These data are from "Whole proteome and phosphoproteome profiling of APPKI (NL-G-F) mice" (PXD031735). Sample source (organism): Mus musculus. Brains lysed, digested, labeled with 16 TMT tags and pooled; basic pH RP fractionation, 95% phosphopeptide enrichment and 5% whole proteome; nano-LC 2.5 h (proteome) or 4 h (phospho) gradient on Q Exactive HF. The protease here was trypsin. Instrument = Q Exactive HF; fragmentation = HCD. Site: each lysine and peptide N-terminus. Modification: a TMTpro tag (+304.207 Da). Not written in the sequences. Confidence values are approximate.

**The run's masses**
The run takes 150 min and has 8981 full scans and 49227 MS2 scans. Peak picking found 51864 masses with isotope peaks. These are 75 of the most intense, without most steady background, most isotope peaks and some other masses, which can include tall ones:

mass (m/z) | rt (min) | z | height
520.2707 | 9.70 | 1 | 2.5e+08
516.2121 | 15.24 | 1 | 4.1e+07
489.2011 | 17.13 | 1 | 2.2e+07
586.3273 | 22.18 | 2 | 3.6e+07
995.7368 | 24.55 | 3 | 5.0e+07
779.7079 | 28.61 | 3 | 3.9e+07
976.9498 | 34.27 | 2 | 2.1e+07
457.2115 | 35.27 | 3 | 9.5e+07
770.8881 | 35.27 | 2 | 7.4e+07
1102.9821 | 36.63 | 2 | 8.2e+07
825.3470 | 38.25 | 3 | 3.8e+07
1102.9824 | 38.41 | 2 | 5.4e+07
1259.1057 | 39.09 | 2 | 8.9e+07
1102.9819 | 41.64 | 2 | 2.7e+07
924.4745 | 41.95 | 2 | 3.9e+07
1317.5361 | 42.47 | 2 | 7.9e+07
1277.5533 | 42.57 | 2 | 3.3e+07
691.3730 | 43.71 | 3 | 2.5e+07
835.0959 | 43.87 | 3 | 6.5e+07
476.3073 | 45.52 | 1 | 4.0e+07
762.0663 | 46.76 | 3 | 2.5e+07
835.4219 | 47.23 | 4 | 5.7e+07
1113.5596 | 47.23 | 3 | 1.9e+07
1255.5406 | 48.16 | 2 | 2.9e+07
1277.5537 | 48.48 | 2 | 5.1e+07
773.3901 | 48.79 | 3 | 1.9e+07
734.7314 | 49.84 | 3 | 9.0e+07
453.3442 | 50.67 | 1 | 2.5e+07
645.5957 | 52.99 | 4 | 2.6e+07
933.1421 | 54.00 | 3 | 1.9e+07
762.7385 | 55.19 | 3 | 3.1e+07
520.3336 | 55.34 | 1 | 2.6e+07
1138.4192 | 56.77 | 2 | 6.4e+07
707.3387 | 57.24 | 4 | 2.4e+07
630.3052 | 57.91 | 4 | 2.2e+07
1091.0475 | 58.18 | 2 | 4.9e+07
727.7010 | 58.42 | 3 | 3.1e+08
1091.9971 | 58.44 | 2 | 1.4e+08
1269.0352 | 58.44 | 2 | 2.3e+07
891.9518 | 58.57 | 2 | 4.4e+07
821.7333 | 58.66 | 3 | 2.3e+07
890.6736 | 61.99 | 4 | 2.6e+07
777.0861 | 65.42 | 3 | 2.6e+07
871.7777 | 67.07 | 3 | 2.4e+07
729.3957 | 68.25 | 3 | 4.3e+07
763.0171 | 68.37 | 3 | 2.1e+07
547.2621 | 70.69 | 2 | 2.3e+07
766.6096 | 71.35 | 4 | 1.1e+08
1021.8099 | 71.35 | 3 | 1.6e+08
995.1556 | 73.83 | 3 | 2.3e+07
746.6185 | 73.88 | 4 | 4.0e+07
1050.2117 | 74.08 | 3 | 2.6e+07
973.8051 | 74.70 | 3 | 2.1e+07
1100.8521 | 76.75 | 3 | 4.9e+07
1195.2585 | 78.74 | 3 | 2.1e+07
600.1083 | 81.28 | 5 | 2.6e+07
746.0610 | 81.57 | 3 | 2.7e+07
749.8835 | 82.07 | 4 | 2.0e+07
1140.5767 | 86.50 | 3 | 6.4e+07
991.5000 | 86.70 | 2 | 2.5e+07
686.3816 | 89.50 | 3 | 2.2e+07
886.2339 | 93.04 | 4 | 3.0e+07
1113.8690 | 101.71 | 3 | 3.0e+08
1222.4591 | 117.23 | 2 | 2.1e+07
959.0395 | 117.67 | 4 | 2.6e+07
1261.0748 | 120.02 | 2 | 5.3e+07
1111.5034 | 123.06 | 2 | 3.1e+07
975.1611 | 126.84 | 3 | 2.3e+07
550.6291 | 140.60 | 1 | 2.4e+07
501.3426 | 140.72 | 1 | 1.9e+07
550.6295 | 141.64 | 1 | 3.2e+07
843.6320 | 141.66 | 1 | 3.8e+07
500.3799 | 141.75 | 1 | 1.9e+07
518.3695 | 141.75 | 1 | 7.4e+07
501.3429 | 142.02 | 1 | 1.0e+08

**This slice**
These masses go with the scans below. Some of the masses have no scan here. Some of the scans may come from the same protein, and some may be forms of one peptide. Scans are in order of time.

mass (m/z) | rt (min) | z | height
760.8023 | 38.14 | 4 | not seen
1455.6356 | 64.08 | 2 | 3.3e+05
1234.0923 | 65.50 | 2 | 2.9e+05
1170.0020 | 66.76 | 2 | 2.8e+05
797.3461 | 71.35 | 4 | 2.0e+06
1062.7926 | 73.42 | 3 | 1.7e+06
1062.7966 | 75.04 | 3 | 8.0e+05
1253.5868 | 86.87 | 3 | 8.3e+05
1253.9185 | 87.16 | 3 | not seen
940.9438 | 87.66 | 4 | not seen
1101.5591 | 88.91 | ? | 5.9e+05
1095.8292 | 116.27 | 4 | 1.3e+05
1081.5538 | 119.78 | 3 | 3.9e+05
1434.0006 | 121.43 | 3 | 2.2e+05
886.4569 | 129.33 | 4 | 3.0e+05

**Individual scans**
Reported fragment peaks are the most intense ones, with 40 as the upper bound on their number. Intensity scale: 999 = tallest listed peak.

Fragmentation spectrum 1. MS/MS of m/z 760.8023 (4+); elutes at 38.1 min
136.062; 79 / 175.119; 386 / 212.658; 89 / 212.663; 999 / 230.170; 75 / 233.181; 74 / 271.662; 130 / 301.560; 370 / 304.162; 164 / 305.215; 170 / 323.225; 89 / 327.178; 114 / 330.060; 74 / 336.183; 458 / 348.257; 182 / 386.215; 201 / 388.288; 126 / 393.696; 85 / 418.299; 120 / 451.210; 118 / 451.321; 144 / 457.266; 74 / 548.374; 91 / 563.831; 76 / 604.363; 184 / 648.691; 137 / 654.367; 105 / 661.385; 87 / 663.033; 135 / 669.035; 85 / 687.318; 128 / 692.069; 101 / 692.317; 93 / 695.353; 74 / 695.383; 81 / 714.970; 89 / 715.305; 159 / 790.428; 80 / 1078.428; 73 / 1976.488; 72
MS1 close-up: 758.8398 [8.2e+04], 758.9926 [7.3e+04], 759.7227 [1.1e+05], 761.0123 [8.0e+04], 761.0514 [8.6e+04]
Candidates, best first: {"IADEGHPRNS(ph)NS(ph)DS(ph)DDDERPNR": 0.70}
From: RNA polymerase-associated protein CTR9 homolog (Ctr9, Q62018), if the peptide is right
What each peak is:
- y(1)+, 175.119
- y(4)++, 271.662
- cleaved tag, 305.215
- y(5)-H2O++, 327.178
- y(5)++, 336.183
- y(3)+, 386.215
- y(6)++, 393.696
- b(1)+, 418.299
- y(7)++, 451.210
- b(3)+, 604.363
- b(5)+, 790.428

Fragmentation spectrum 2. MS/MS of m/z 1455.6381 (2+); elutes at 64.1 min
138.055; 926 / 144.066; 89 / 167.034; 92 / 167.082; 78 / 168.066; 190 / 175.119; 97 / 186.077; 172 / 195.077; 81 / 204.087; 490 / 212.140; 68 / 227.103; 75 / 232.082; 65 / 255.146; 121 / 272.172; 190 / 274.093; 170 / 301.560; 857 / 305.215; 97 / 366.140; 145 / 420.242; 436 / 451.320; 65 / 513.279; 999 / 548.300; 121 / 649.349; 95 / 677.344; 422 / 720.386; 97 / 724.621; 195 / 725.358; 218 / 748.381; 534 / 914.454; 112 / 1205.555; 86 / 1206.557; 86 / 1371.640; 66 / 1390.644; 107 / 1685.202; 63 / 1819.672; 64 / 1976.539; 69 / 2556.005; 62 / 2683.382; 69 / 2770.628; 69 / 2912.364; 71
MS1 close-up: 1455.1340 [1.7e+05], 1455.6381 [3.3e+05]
Candidates, best first: {"DQEAPS(ph)PEALPSPGQES(ph)PDGPSPR isolated at M+1": 0.50, "DQEAPSPEALPS(ph)PGQES(ph)PDGPSPR isolated at M+1": 0.25, "DQEAPS(ph)PEALPS(ph)PGQESPDGPSPR isolated at M+1": 0.15}
From: Striated muscle-specific serine/threonine-protein kinase (Speg, Q62407)
What each peak is for the leading candidate:
- y(1)+, 175.119
- PE internal, 227.103
- y(2)-NH3+, 255.146
- y(2)+, 272.172
- cleaved tag, 305.215
- b(1)+, 420.242
- y(5)+, 513.279
- b(2)+, 548.300
- a(3)+, 649.349
- b(3)+, 677.344
- a(4)+, 720.386
- y(7)+, 725.358
- b(4)+, 748.381
- b(6)-H3PO4+, 914.454
- y(12)-H3PO4+, 1205.555
- y(12)-H3PO4+ 13C, 1206.557

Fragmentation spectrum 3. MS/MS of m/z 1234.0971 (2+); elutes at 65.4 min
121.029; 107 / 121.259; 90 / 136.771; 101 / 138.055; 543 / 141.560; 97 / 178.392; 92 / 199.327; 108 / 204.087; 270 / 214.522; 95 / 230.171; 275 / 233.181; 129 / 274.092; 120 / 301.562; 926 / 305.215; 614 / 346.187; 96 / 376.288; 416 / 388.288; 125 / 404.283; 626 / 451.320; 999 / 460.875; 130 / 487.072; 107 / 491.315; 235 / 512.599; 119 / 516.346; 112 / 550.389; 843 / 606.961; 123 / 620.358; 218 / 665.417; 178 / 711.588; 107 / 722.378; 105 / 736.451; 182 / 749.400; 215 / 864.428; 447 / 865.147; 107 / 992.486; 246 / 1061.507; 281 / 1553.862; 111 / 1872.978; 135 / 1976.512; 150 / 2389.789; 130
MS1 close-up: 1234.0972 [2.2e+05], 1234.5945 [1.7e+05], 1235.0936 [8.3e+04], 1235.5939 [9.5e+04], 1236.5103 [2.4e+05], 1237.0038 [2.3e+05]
Candidates, best first: {"VSEEDQS(ph)LENSEADVK": 0.65, "VSEEDQSLENS(ph)EADVK": 0.35}
From: ATP-binding cassette sub-family A member 2 (Abca2, P41234)
What each peak is for the leading candidate:
- cleaved tag, 305.215
- a(1)+, 376.288
- b(1)+, 404.283
- y(1)+, 451.320
- b(2)+, 491.315
- y(2)+, 550.389
- b(3)+, 620.358
- y(3)+, 665.417
- y(4)+, 736.451
- b(4)+, 749.400
- b(5)+, 864.428
- b(6)+, 992.486
- b(7)-H3PO4+, 1061.507

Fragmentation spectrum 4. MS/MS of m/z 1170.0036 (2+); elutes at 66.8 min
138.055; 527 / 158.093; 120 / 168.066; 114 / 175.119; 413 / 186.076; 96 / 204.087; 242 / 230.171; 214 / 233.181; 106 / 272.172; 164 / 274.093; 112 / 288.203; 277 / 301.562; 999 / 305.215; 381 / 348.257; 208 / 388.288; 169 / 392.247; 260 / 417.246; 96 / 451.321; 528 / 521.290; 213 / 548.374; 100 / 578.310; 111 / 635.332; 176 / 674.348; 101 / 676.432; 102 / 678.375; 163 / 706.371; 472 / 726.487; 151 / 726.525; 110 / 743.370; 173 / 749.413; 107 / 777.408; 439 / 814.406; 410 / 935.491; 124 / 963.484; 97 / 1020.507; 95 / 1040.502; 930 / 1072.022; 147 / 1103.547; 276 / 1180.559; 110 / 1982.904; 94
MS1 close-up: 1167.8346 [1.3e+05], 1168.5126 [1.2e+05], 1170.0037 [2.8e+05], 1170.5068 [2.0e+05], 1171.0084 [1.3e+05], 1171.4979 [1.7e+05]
Candidates, best first: {"SEGGAAWGT(ph)PEAS(ph)QEELR": 0.99}
From: Striated muscle-specific serine/threonine-protein kinase (Speg, Q62407)
What each peak is:
- y(1)-NH3+, 158.093
- y(1)+, 175.119
- y(2)+, 288.203
- cleaved tag, 305.215
- b(1)+, 392.247
- y(3)+, 417.246
- b(2)+, 521.290
- b(3)+, 578.310
- b(4)+, 635.332
- y(5)+, 674.348
- a(5)+, 678.375
- b(5)+, 706.371
- y(6)-H3PO4+, 743.370
- a(6)+, 749.413
- b(6)+, 777.408
- y(7)-H3PO4+, 814.406
- a(7)+, 935.491
- b(7)+, 963.484
- b(8)+, 1020.507
- y(9)-H3PO4+, 1040.502
- b(9)-H3PO4+, 1103.547

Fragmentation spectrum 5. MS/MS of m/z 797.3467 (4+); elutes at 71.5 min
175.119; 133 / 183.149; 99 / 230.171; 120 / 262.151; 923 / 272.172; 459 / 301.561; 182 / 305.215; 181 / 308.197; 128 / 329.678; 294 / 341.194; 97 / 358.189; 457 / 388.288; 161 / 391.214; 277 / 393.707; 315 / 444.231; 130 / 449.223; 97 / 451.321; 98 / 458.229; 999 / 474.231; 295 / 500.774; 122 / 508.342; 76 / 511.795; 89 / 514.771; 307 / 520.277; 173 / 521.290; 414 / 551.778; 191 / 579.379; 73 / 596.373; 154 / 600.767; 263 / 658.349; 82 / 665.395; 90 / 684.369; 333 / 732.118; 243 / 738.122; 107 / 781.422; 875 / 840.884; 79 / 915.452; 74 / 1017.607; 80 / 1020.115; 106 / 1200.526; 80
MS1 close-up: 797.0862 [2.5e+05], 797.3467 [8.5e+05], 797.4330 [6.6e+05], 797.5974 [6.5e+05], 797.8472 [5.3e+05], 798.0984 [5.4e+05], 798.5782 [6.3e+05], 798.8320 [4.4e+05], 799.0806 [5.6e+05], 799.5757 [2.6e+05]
Candidates, best first: none found

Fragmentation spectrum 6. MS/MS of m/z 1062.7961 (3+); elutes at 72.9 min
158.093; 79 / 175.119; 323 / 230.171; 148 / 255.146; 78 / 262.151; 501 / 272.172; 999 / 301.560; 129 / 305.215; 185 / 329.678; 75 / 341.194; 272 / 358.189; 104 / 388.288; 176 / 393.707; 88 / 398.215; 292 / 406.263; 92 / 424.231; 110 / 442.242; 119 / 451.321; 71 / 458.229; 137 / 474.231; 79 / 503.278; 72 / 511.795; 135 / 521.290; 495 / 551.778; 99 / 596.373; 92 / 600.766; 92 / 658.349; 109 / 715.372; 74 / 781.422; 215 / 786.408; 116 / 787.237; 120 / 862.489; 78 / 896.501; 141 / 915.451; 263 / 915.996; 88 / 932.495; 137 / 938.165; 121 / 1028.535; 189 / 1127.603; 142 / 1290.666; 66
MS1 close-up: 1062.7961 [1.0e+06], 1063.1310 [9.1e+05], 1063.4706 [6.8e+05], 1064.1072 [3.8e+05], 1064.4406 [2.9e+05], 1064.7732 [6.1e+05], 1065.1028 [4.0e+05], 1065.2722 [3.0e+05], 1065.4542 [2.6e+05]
Candidates, best first: no confident match

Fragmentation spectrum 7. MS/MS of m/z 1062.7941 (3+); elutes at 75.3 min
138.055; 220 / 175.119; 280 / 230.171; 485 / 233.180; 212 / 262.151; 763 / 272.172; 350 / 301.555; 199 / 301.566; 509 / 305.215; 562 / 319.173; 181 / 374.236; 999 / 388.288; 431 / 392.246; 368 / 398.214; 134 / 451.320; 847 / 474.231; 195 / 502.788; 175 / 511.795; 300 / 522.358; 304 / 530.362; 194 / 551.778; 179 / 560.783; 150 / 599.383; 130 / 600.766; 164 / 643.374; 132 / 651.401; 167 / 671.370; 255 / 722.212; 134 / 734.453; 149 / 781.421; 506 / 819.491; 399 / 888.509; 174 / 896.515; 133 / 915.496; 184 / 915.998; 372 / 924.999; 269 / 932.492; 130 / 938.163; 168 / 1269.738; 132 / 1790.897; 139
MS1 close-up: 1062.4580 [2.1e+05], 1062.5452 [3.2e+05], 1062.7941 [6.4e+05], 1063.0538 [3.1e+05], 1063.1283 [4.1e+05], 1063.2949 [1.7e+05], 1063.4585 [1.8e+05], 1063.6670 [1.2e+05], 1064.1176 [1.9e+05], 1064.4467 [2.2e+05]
Candidates, best first: no confident match

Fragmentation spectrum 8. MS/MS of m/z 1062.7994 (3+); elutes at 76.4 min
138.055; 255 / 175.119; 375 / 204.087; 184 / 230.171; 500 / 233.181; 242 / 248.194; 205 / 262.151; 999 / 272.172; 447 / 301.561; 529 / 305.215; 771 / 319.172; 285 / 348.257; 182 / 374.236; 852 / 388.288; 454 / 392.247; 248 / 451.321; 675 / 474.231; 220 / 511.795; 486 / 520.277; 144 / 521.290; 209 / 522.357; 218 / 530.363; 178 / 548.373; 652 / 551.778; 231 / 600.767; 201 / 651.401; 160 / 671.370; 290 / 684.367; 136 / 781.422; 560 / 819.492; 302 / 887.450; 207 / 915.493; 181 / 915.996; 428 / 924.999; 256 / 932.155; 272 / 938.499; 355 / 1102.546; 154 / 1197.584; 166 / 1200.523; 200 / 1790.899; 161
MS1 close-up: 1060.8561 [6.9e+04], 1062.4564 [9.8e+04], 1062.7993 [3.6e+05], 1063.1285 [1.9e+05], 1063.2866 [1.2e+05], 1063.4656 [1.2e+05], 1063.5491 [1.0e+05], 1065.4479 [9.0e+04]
Candidates, best first: {"S(ph)RS(ph)RS(ph)PT(ph)PPSAAGLGSNSAPPIPDSR": 0.55, "SRS(ph)RS(ph)PT(ph)PPS(ph)AAGLGSNSAPPIPDSR": 0.15}
From: Calcium homeostasis endoplasmic reticulum protein (Cherp, Q8CGZ0), if the peptide is right
What each peak is for the leading candidate:
- y(1)+, 175.119
- y(2)+, 262.151
- cleaved tag, 305.215
- y(4)+, 474.231
- PPIPD internal, 520.277
- y(6)+, 684.367
- y(7)+, 781.422
- y(19)-NH3++, 887.450
- y(12)+, 1197.584
- y(19)+, 1790.899

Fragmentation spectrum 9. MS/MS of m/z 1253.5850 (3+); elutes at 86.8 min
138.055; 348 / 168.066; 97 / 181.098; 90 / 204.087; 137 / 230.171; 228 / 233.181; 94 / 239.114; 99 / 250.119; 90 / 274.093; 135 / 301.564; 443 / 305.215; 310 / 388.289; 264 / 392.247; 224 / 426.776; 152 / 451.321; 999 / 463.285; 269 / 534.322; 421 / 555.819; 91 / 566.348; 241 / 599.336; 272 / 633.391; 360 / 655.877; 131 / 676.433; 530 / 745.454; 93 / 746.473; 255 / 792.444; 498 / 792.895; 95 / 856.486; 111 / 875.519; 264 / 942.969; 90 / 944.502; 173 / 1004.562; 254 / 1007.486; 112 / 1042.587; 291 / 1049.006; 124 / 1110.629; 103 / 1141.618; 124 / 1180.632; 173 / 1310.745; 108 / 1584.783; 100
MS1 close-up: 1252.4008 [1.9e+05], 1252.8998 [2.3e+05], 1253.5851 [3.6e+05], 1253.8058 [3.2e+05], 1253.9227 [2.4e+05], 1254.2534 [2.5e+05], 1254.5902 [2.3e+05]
Candidates, best first: {"SAAVLEEHAQEDTAQETHLSS(ph)PAES(ph)PQK": 0.45, "SAAVLEEHAQEDTAQET(ph)HLSSPAES(ph)PQK": 0.35, "SAAVLEEHAQEDTAQETHLS(ph)SPAES(ph)PQK": 0.15}
From: Ankyrin repeat and sterile alpha motif domain-containing protein 1B (Anks1b, Q8BIZ1)
What each peak is for the leading candidate:
- TH internal, 239.114
- cleaved tag, 305.215
- b(1)+, 392.247
- y(1)+, 451.321
- b(2)+, 463.285
- b(3)+, 534.322
- b(4)+, 633.391
- y(3)+, 676.433
- y(4)-H3PO4+, 745.454
- b(5)+, 746.473
- b(12)++, 792.895
- b(6)+, 875.519
- b(15)++, 942.969
- b(7)+, 1004.562
- b(16)++, 1007.486
- y(7)-H3PO4+, 1042.587
- b(17)-H2O++, 1049.006
- b(8)+, 1141.618
- b(12)+, 1584.783

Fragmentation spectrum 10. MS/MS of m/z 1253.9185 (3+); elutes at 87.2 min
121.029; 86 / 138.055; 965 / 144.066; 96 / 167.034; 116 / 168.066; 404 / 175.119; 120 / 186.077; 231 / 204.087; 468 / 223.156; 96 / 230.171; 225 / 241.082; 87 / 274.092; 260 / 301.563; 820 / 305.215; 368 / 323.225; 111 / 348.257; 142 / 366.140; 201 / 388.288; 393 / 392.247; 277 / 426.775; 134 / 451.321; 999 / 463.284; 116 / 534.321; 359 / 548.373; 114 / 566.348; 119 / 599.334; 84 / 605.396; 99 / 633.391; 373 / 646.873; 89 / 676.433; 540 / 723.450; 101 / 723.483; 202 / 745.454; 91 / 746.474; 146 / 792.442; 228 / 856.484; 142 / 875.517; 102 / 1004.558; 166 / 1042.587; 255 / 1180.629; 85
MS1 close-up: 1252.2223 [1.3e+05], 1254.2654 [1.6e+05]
Candidates, best first: {"SAAVLEEHAQEDTAQETHLSS(ph)PAES(ph)PQK isolated at M+1": 0.50, "SAAVLEEHAQEDTAQETHLS(ph)SPAES(ph)PQK isolated at M+1": 0.20, "SAAVLEEHAQEDT(ph)AQETHLSSPAES(ph)PQK isolated at M+1": 0.10, "SAAVLEEHAQEDTAQET(ph)HLSSPAES(ph)PQK isolated at M+1": 0.10}
From: Ankyrin repeat and sterile alpha motif domain-containing protein 1B (Anks1b, Q8BIZ1)
What each peak is for the leading candidate:
- cleaved tag, 305.215
- b(1)+, 392.247
- y(1)+, 451.321
- b(2)+, 463.284
- b(3)+, 534.321
- a(4)+, 605.396
- b(4)+, 633.391
- y(3)+, 676.433
- y(4)-H3PO4+, 745.454
- b(5)+, 746.474
- b(6)+, 875.517
- b(7)+, 1004.558
- y(7)-H3PO4+, 1042.587

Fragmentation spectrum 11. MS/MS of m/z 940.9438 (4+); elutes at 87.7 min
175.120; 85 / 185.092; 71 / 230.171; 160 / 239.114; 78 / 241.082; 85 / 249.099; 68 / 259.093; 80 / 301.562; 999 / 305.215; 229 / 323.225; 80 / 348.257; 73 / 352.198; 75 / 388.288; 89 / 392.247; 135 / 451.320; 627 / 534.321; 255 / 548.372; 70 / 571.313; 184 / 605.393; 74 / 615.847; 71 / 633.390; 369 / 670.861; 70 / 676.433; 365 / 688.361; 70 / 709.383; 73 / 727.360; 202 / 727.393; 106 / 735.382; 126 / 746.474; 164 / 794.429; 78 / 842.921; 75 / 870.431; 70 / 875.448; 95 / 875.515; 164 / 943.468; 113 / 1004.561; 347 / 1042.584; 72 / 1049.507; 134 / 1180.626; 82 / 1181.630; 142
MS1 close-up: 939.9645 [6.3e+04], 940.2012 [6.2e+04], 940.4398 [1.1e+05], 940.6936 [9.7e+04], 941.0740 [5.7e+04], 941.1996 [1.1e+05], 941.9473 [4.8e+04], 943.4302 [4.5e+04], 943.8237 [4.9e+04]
Candidates, best first: {"SAAVLEEHAQEDTAQETHLSS(ph)PAES(ph)PQK isolated at M+2": 0.50, "SAAVLEEHAQEDTAQETHLS(ph)SPAES(ph)PQK isolated at M+2": 0.15, "SAAVLEEHAQEDTAQET(ph)HLSSPAES(ph)PQK isolated at M+2": 0.10, "SAAVLEEHAQEDT(ph)AQETHLSSPAES(ph)PQK isolated at M+2": 0.10}
From: Ankyrin repeat and sterile alpha motif domain-containing protein 1B (Anks1b, Q8BIZ1)
What each peak is for the leading candidate:
- TH internal, 239.114
- EE-H2O internal, 241.082
- EE internal, 259.093
- cleaved tag, 305.215
- THL internal, 352.198
- b(1)+, 392.247
- y(1)+, 451.320
- b(3)+, 534.321
- b(8)++, 571.313
- a(4)+, 605.393
- b(4)+, 633.390
- b(10)++, 670.861
- y(3)+, 676.433
- b(11)++, 735.382
- b(5)+, 746.474
- b(14)-NH3++, 870.431
- b(6)+, 875.515
- b(7)+, 1004.561
- y(7)-H3PO4+, 1042.584
- b(17)-NH3++, 1049.507

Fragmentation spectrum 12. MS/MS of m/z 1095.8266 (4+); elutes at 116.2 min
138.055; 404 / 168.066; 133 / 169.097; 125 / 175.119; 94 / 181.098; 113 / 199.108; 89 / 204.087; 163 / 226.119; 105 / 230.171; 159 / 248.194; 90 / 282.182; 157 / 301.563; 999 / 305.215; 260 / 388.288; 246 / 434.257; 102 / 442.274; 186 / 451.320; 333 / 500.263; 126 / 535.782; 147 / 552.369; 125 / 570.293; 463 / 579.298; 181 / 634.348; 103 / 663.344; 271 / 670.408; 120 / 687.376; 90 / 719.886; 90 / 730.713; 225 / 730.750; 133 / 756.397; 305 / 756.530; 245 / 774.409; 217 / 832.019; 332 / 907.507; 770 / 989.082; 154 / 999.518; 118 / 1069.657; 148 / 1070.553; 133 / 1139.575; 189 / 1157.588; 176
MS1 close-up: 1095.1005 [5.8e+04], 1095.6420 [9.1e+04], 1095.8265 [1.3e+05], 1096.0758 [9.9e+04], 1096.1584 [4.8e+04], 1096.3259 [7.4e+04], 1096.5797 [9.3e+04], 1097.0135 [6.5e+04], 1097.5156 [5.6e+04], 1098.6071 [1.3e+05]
Candidates, best first: {"HSGTSPQASPALLTEEGS(ph)PTAPTDPILKPEETK isolated at M+1": 0.55, "HSGTSPQASPALLTEEGSPTAPT(ph)DPILKPEETK isolated at M+1": 0.10, "HSGTSPQASPALLTEEGSPT(ph)APTDPILKPEETK isolated at M+1": 0.10, "HSGTSPQASPALLT(ph)EEGSPTAPTDPILKPEETK isolated at M+1": 0.10}
From: Serine/threonine-protein kinase LMTK2 (Lmtk2, Q3TYD6)
What each peak is for the leading candidate:
- PA internal, 169.097
- PT-H2O internal, 181.098
- PT internal, 199.108
- PQ internal, 226.119
- PAL internal, 282.182
- cleaved tag, 305.215
- b(1)+, 442.274
- y(1)+, 451.320
- b(7)++, 500.263
- b(8)++, 535.782
- y(2)+, 552.369
- b(9)-H2O++, 570.293
- b(9)++, 579.298
- b(11)++, 663.344
- y(6)++, 670.408
- b(4)+, 687.376
- b(12)++, 719.886
- b(5)-H2O+, 756.397
- PILK internal, 756.530
- b(5)+, 774.409
- y(9)++, 832.019
- y(5)+, 907.507
- b(7)+, 999.518
- b(8)+, 1070.553
- b(9)-H2O+, 1139.575
- b(9)+, 1157.588

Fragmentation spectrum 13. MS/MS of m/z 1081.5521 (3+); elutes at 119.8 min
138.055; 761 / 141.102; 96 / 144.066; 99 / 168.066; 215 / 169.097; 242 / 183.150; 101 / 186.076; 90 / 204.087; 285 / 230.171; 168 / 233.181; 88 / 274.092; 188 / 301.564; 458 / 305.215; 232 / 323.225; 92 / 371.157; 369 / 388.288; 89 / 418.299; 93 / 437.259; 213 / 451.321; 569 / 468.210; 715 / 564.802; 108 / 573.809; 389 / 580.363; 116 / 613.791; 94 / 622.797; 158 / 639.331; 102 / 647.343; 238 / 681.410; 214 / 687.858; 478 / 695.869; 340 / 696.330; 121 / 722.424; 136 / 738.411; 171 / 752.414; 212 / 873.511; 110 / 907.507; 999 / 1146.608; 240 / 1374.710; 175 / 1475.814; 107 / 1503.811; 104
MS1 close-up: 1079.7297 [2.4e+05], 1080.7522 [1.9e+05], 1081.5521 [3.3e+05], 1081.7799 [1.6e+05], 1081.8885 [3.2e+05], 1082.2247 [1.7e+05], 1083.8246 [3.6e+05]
Candidates, best first: {"LTRES(ph)GTDFPIPAVPPGTDPETEK": 0.70, "LT(ph)RESGTDFPIPAVPPGTDPETEK": 0.25}
From: Septin-4 (Septin4, P28661)
What each peak is for the leading candidate:
- PA-CO internal, 141.102
- PA internal, 169.097
- cleaved tag, 305.215
- PGTD internal, 371.157
- b(1)+, 418.299
- b(5)-H3PO4++, 437.259
- y(1)+, 451.321
- PPGTD internal, 468.210
- b(8)-H3PO4++, 573.809
- y(2)+, 580.363
- b(8)-H2O++, 613.791
- b(8)++, 622.797
- y(9)++, 639.331
- b(9)-H3PO4++, 647.343
- y(3)+, 681.410
- y(10)++, 687.858
- b(10)-H3PO4++, 695.869
- b(9)++, 696.330
- b(11)-H3PO4++, 752.414
- b(5)-H3PO4+, 873.511
- y(5)+, 907.507
- b(8)-H3PO4+, 1146.608
- y(10)+, 1374.710
- b(11)-H3PO4+, 1503.811

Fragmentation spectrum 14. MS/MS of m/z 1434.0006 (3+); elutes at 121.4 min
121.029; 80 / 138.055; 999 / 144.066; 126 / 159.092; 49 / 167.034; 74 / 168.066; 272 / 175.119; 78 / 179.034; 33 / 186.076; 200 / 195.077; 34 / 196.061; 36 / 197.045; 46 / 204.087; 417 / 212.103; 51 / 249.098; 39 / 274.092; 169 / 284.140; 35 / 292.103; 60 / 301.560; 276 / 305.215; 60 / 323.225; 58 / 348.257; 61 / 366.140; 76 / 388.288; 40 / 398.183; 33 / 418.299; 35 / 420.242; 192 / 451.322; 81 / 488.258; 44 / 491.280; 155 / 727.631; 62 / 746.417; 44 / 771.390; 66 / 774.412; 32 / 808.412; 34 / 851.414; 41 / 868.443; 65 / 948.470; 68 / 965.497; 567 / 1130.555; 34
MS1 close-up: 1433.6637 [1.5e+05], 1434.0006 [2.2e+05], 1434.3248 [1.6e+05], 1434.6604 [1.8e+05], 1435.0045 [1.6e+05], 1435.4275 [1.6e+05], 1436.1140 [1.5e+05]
Candidates, best first: {"DAPWNNQPDPNWNNQFEGPWNNQHEPPPWGGAQR isolated at M+1": 0.70}
From: Calcium homeostasis endoplasmic reticulum protein (Cherp, Q8CGZ0), if the peptide is right
What each peak is:
- W immonium, 159.092
- y(1)+, 175.119
- cleaved tag, 305.215
- PWN internal, 398.183
- b(1)+, 420.242
- y(5)+, 488.258
- b(2)+, 491.280
- a(4)+, 746.417
- y(7)+, 771.390
- b(4)+, 774.412
- y(8)-NH3+, 851.414
- y(8)+, 868.443
- y(9)-NH3+, 948.470
- y(9)+, 965.497
- b(7)+, 1130.555

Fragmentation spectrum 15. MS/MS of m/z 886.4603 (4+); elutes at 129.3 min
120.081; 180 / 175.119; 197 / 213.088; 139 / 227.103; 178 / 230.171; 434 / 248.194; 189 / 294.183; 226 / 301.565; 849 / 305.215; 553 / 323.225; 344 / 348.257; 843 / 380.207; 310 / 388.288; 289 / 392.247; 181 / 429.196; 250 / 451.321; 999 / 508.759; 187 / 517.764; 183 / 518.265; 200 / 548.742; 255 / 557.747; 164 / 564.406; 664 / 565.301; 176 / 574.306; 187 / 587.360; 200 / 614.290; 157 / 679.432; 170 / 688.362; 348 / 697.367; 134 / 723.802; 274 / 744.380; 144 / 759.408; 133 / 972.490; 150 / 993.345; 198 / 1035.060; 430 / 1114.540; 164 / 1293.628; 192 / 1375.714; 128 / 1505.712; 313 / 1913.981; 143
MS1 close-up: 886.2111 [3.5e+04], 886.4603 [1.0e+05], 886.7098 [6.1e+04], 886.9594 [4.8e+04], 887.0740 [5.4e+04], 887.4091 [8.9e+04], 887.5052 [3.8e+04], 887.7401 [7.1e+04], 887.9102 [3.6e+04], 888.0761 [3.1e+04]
Candidates, best first: {"RGS(ph)GDTSSLIDPDTSLSELRDIYDLK isolated at M+1": 0.90}
From: Leucine-rich repeat flightless-interacting protein 2 (Lrrfip2, A0A668KLE1)
What each peak is:
- b(3)-H3PO4++, 294.183
- cleaved tag, 305.215
- b(5)-H3PO4++, 380.207
- b(5)++, 429.196
- y(1)+, 451.321
- b(8)-H3PO4++, 517.764
- b(8)-H3PO4++ 13C, 518.265
- b(8)-H2O++, 557.747
- y(2)+, 564.406
- b(9)-H3PO4++, 574.306
- b(3)-H3PO4+, 587.360
- b(9)-H2O++, 614.290
- y(3)+, 679.432
- b(11)-H3PO4++, 688.362
- b(5)-H3PO4+, 759.408
- y(15)++, 1035.060
- b(11)-H3PO4+, 1375.714

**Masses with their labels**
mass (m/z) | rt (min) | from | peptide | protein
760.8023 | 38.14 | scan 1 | IADEGHPRNS(ph)NS(ph)DS(ph)DDDERPNR (uncertain) | Ctr9, if the peptide is right
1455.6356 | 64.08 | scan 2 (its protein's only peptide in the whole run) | DQEAPS(ph)PEALPSPGQES(ph)PDGPSPR isolated at M+1 (site uncertain) | Speg (rests on one peptide)
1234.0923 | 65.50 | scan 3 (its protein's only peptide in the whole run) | VSEEDQS(ph)LENSEADVK (site uncertain) | Abca2 (rests on one peptide)
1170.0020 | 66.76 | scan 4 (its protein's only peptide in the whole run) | SEGGAAWGT(ph)PEAS(ph)QEELR | Speg (rests on one peptide)
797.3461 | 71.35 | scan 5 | unknown | -
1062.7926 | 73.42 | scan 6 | unknown | -
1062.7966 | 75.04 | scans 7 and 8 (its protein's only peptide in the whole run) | S(ph)RS(ph)RS(ph)PT(ph)PPSAAGLGSNSAPPIPDSR (uncertain) | Cherp, if the peptide is right (rests on one peptide)
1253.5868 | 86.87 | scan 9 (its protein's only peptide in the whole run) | SAAVLEEHAQEDTAQETHLSS(ph)PAES(ph)PQK (site uncertain) | Anks1b (rests on one peptide)
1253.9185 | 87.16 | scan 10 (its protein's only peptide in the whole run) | SAAVLEEHAQEDTAQETHLSS(ph)PAES(ph)PQK isolated at M+1 (site uncertain) | Anks1b (rests on one peptide)
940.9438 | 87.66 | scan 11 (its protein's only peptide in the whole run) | SAAVLEEHAQEDTAQETHLSS(ph)PAES(ph)PQK isolated at M+2 (site uncertain) | Anks1b (rests on one peptide)
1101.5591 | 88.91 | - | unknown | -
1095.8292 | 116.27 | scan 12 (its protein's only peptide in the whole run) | HSGTSPQASPALLTEEGS(ph)PTAPTDPILKPEETK isolated at M+1 (site uncertain) | Lmtk2 (rests on one peptide)
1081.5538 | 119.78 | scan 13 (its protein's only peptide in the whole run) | LTRES(ph)GTDFPIPAVPPGTDPETEK (site uncertain) | Septin4 (rests on one peptide)
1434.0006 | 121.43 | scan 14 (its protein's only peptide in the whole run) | DAPWNNQPDPNWNNQFEGPWNNQHEPPPWGGAQR isolated at M+1 (uncertain) | Cherp, if the peptide is right (rests on one peptide)
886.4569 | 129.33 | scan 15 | RGS(ph)GDTSSLIDPDTSLSELRDIYDLK isolated at M+1 | Lrrfip2

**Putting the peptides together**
- Scans 2 and 4: 2 peptides of Striated muscle-specific serine/threonine-protein kinase (Speg, Q62407). These scans cover residues 445-462 and 1988-2011 of its 3262 residues.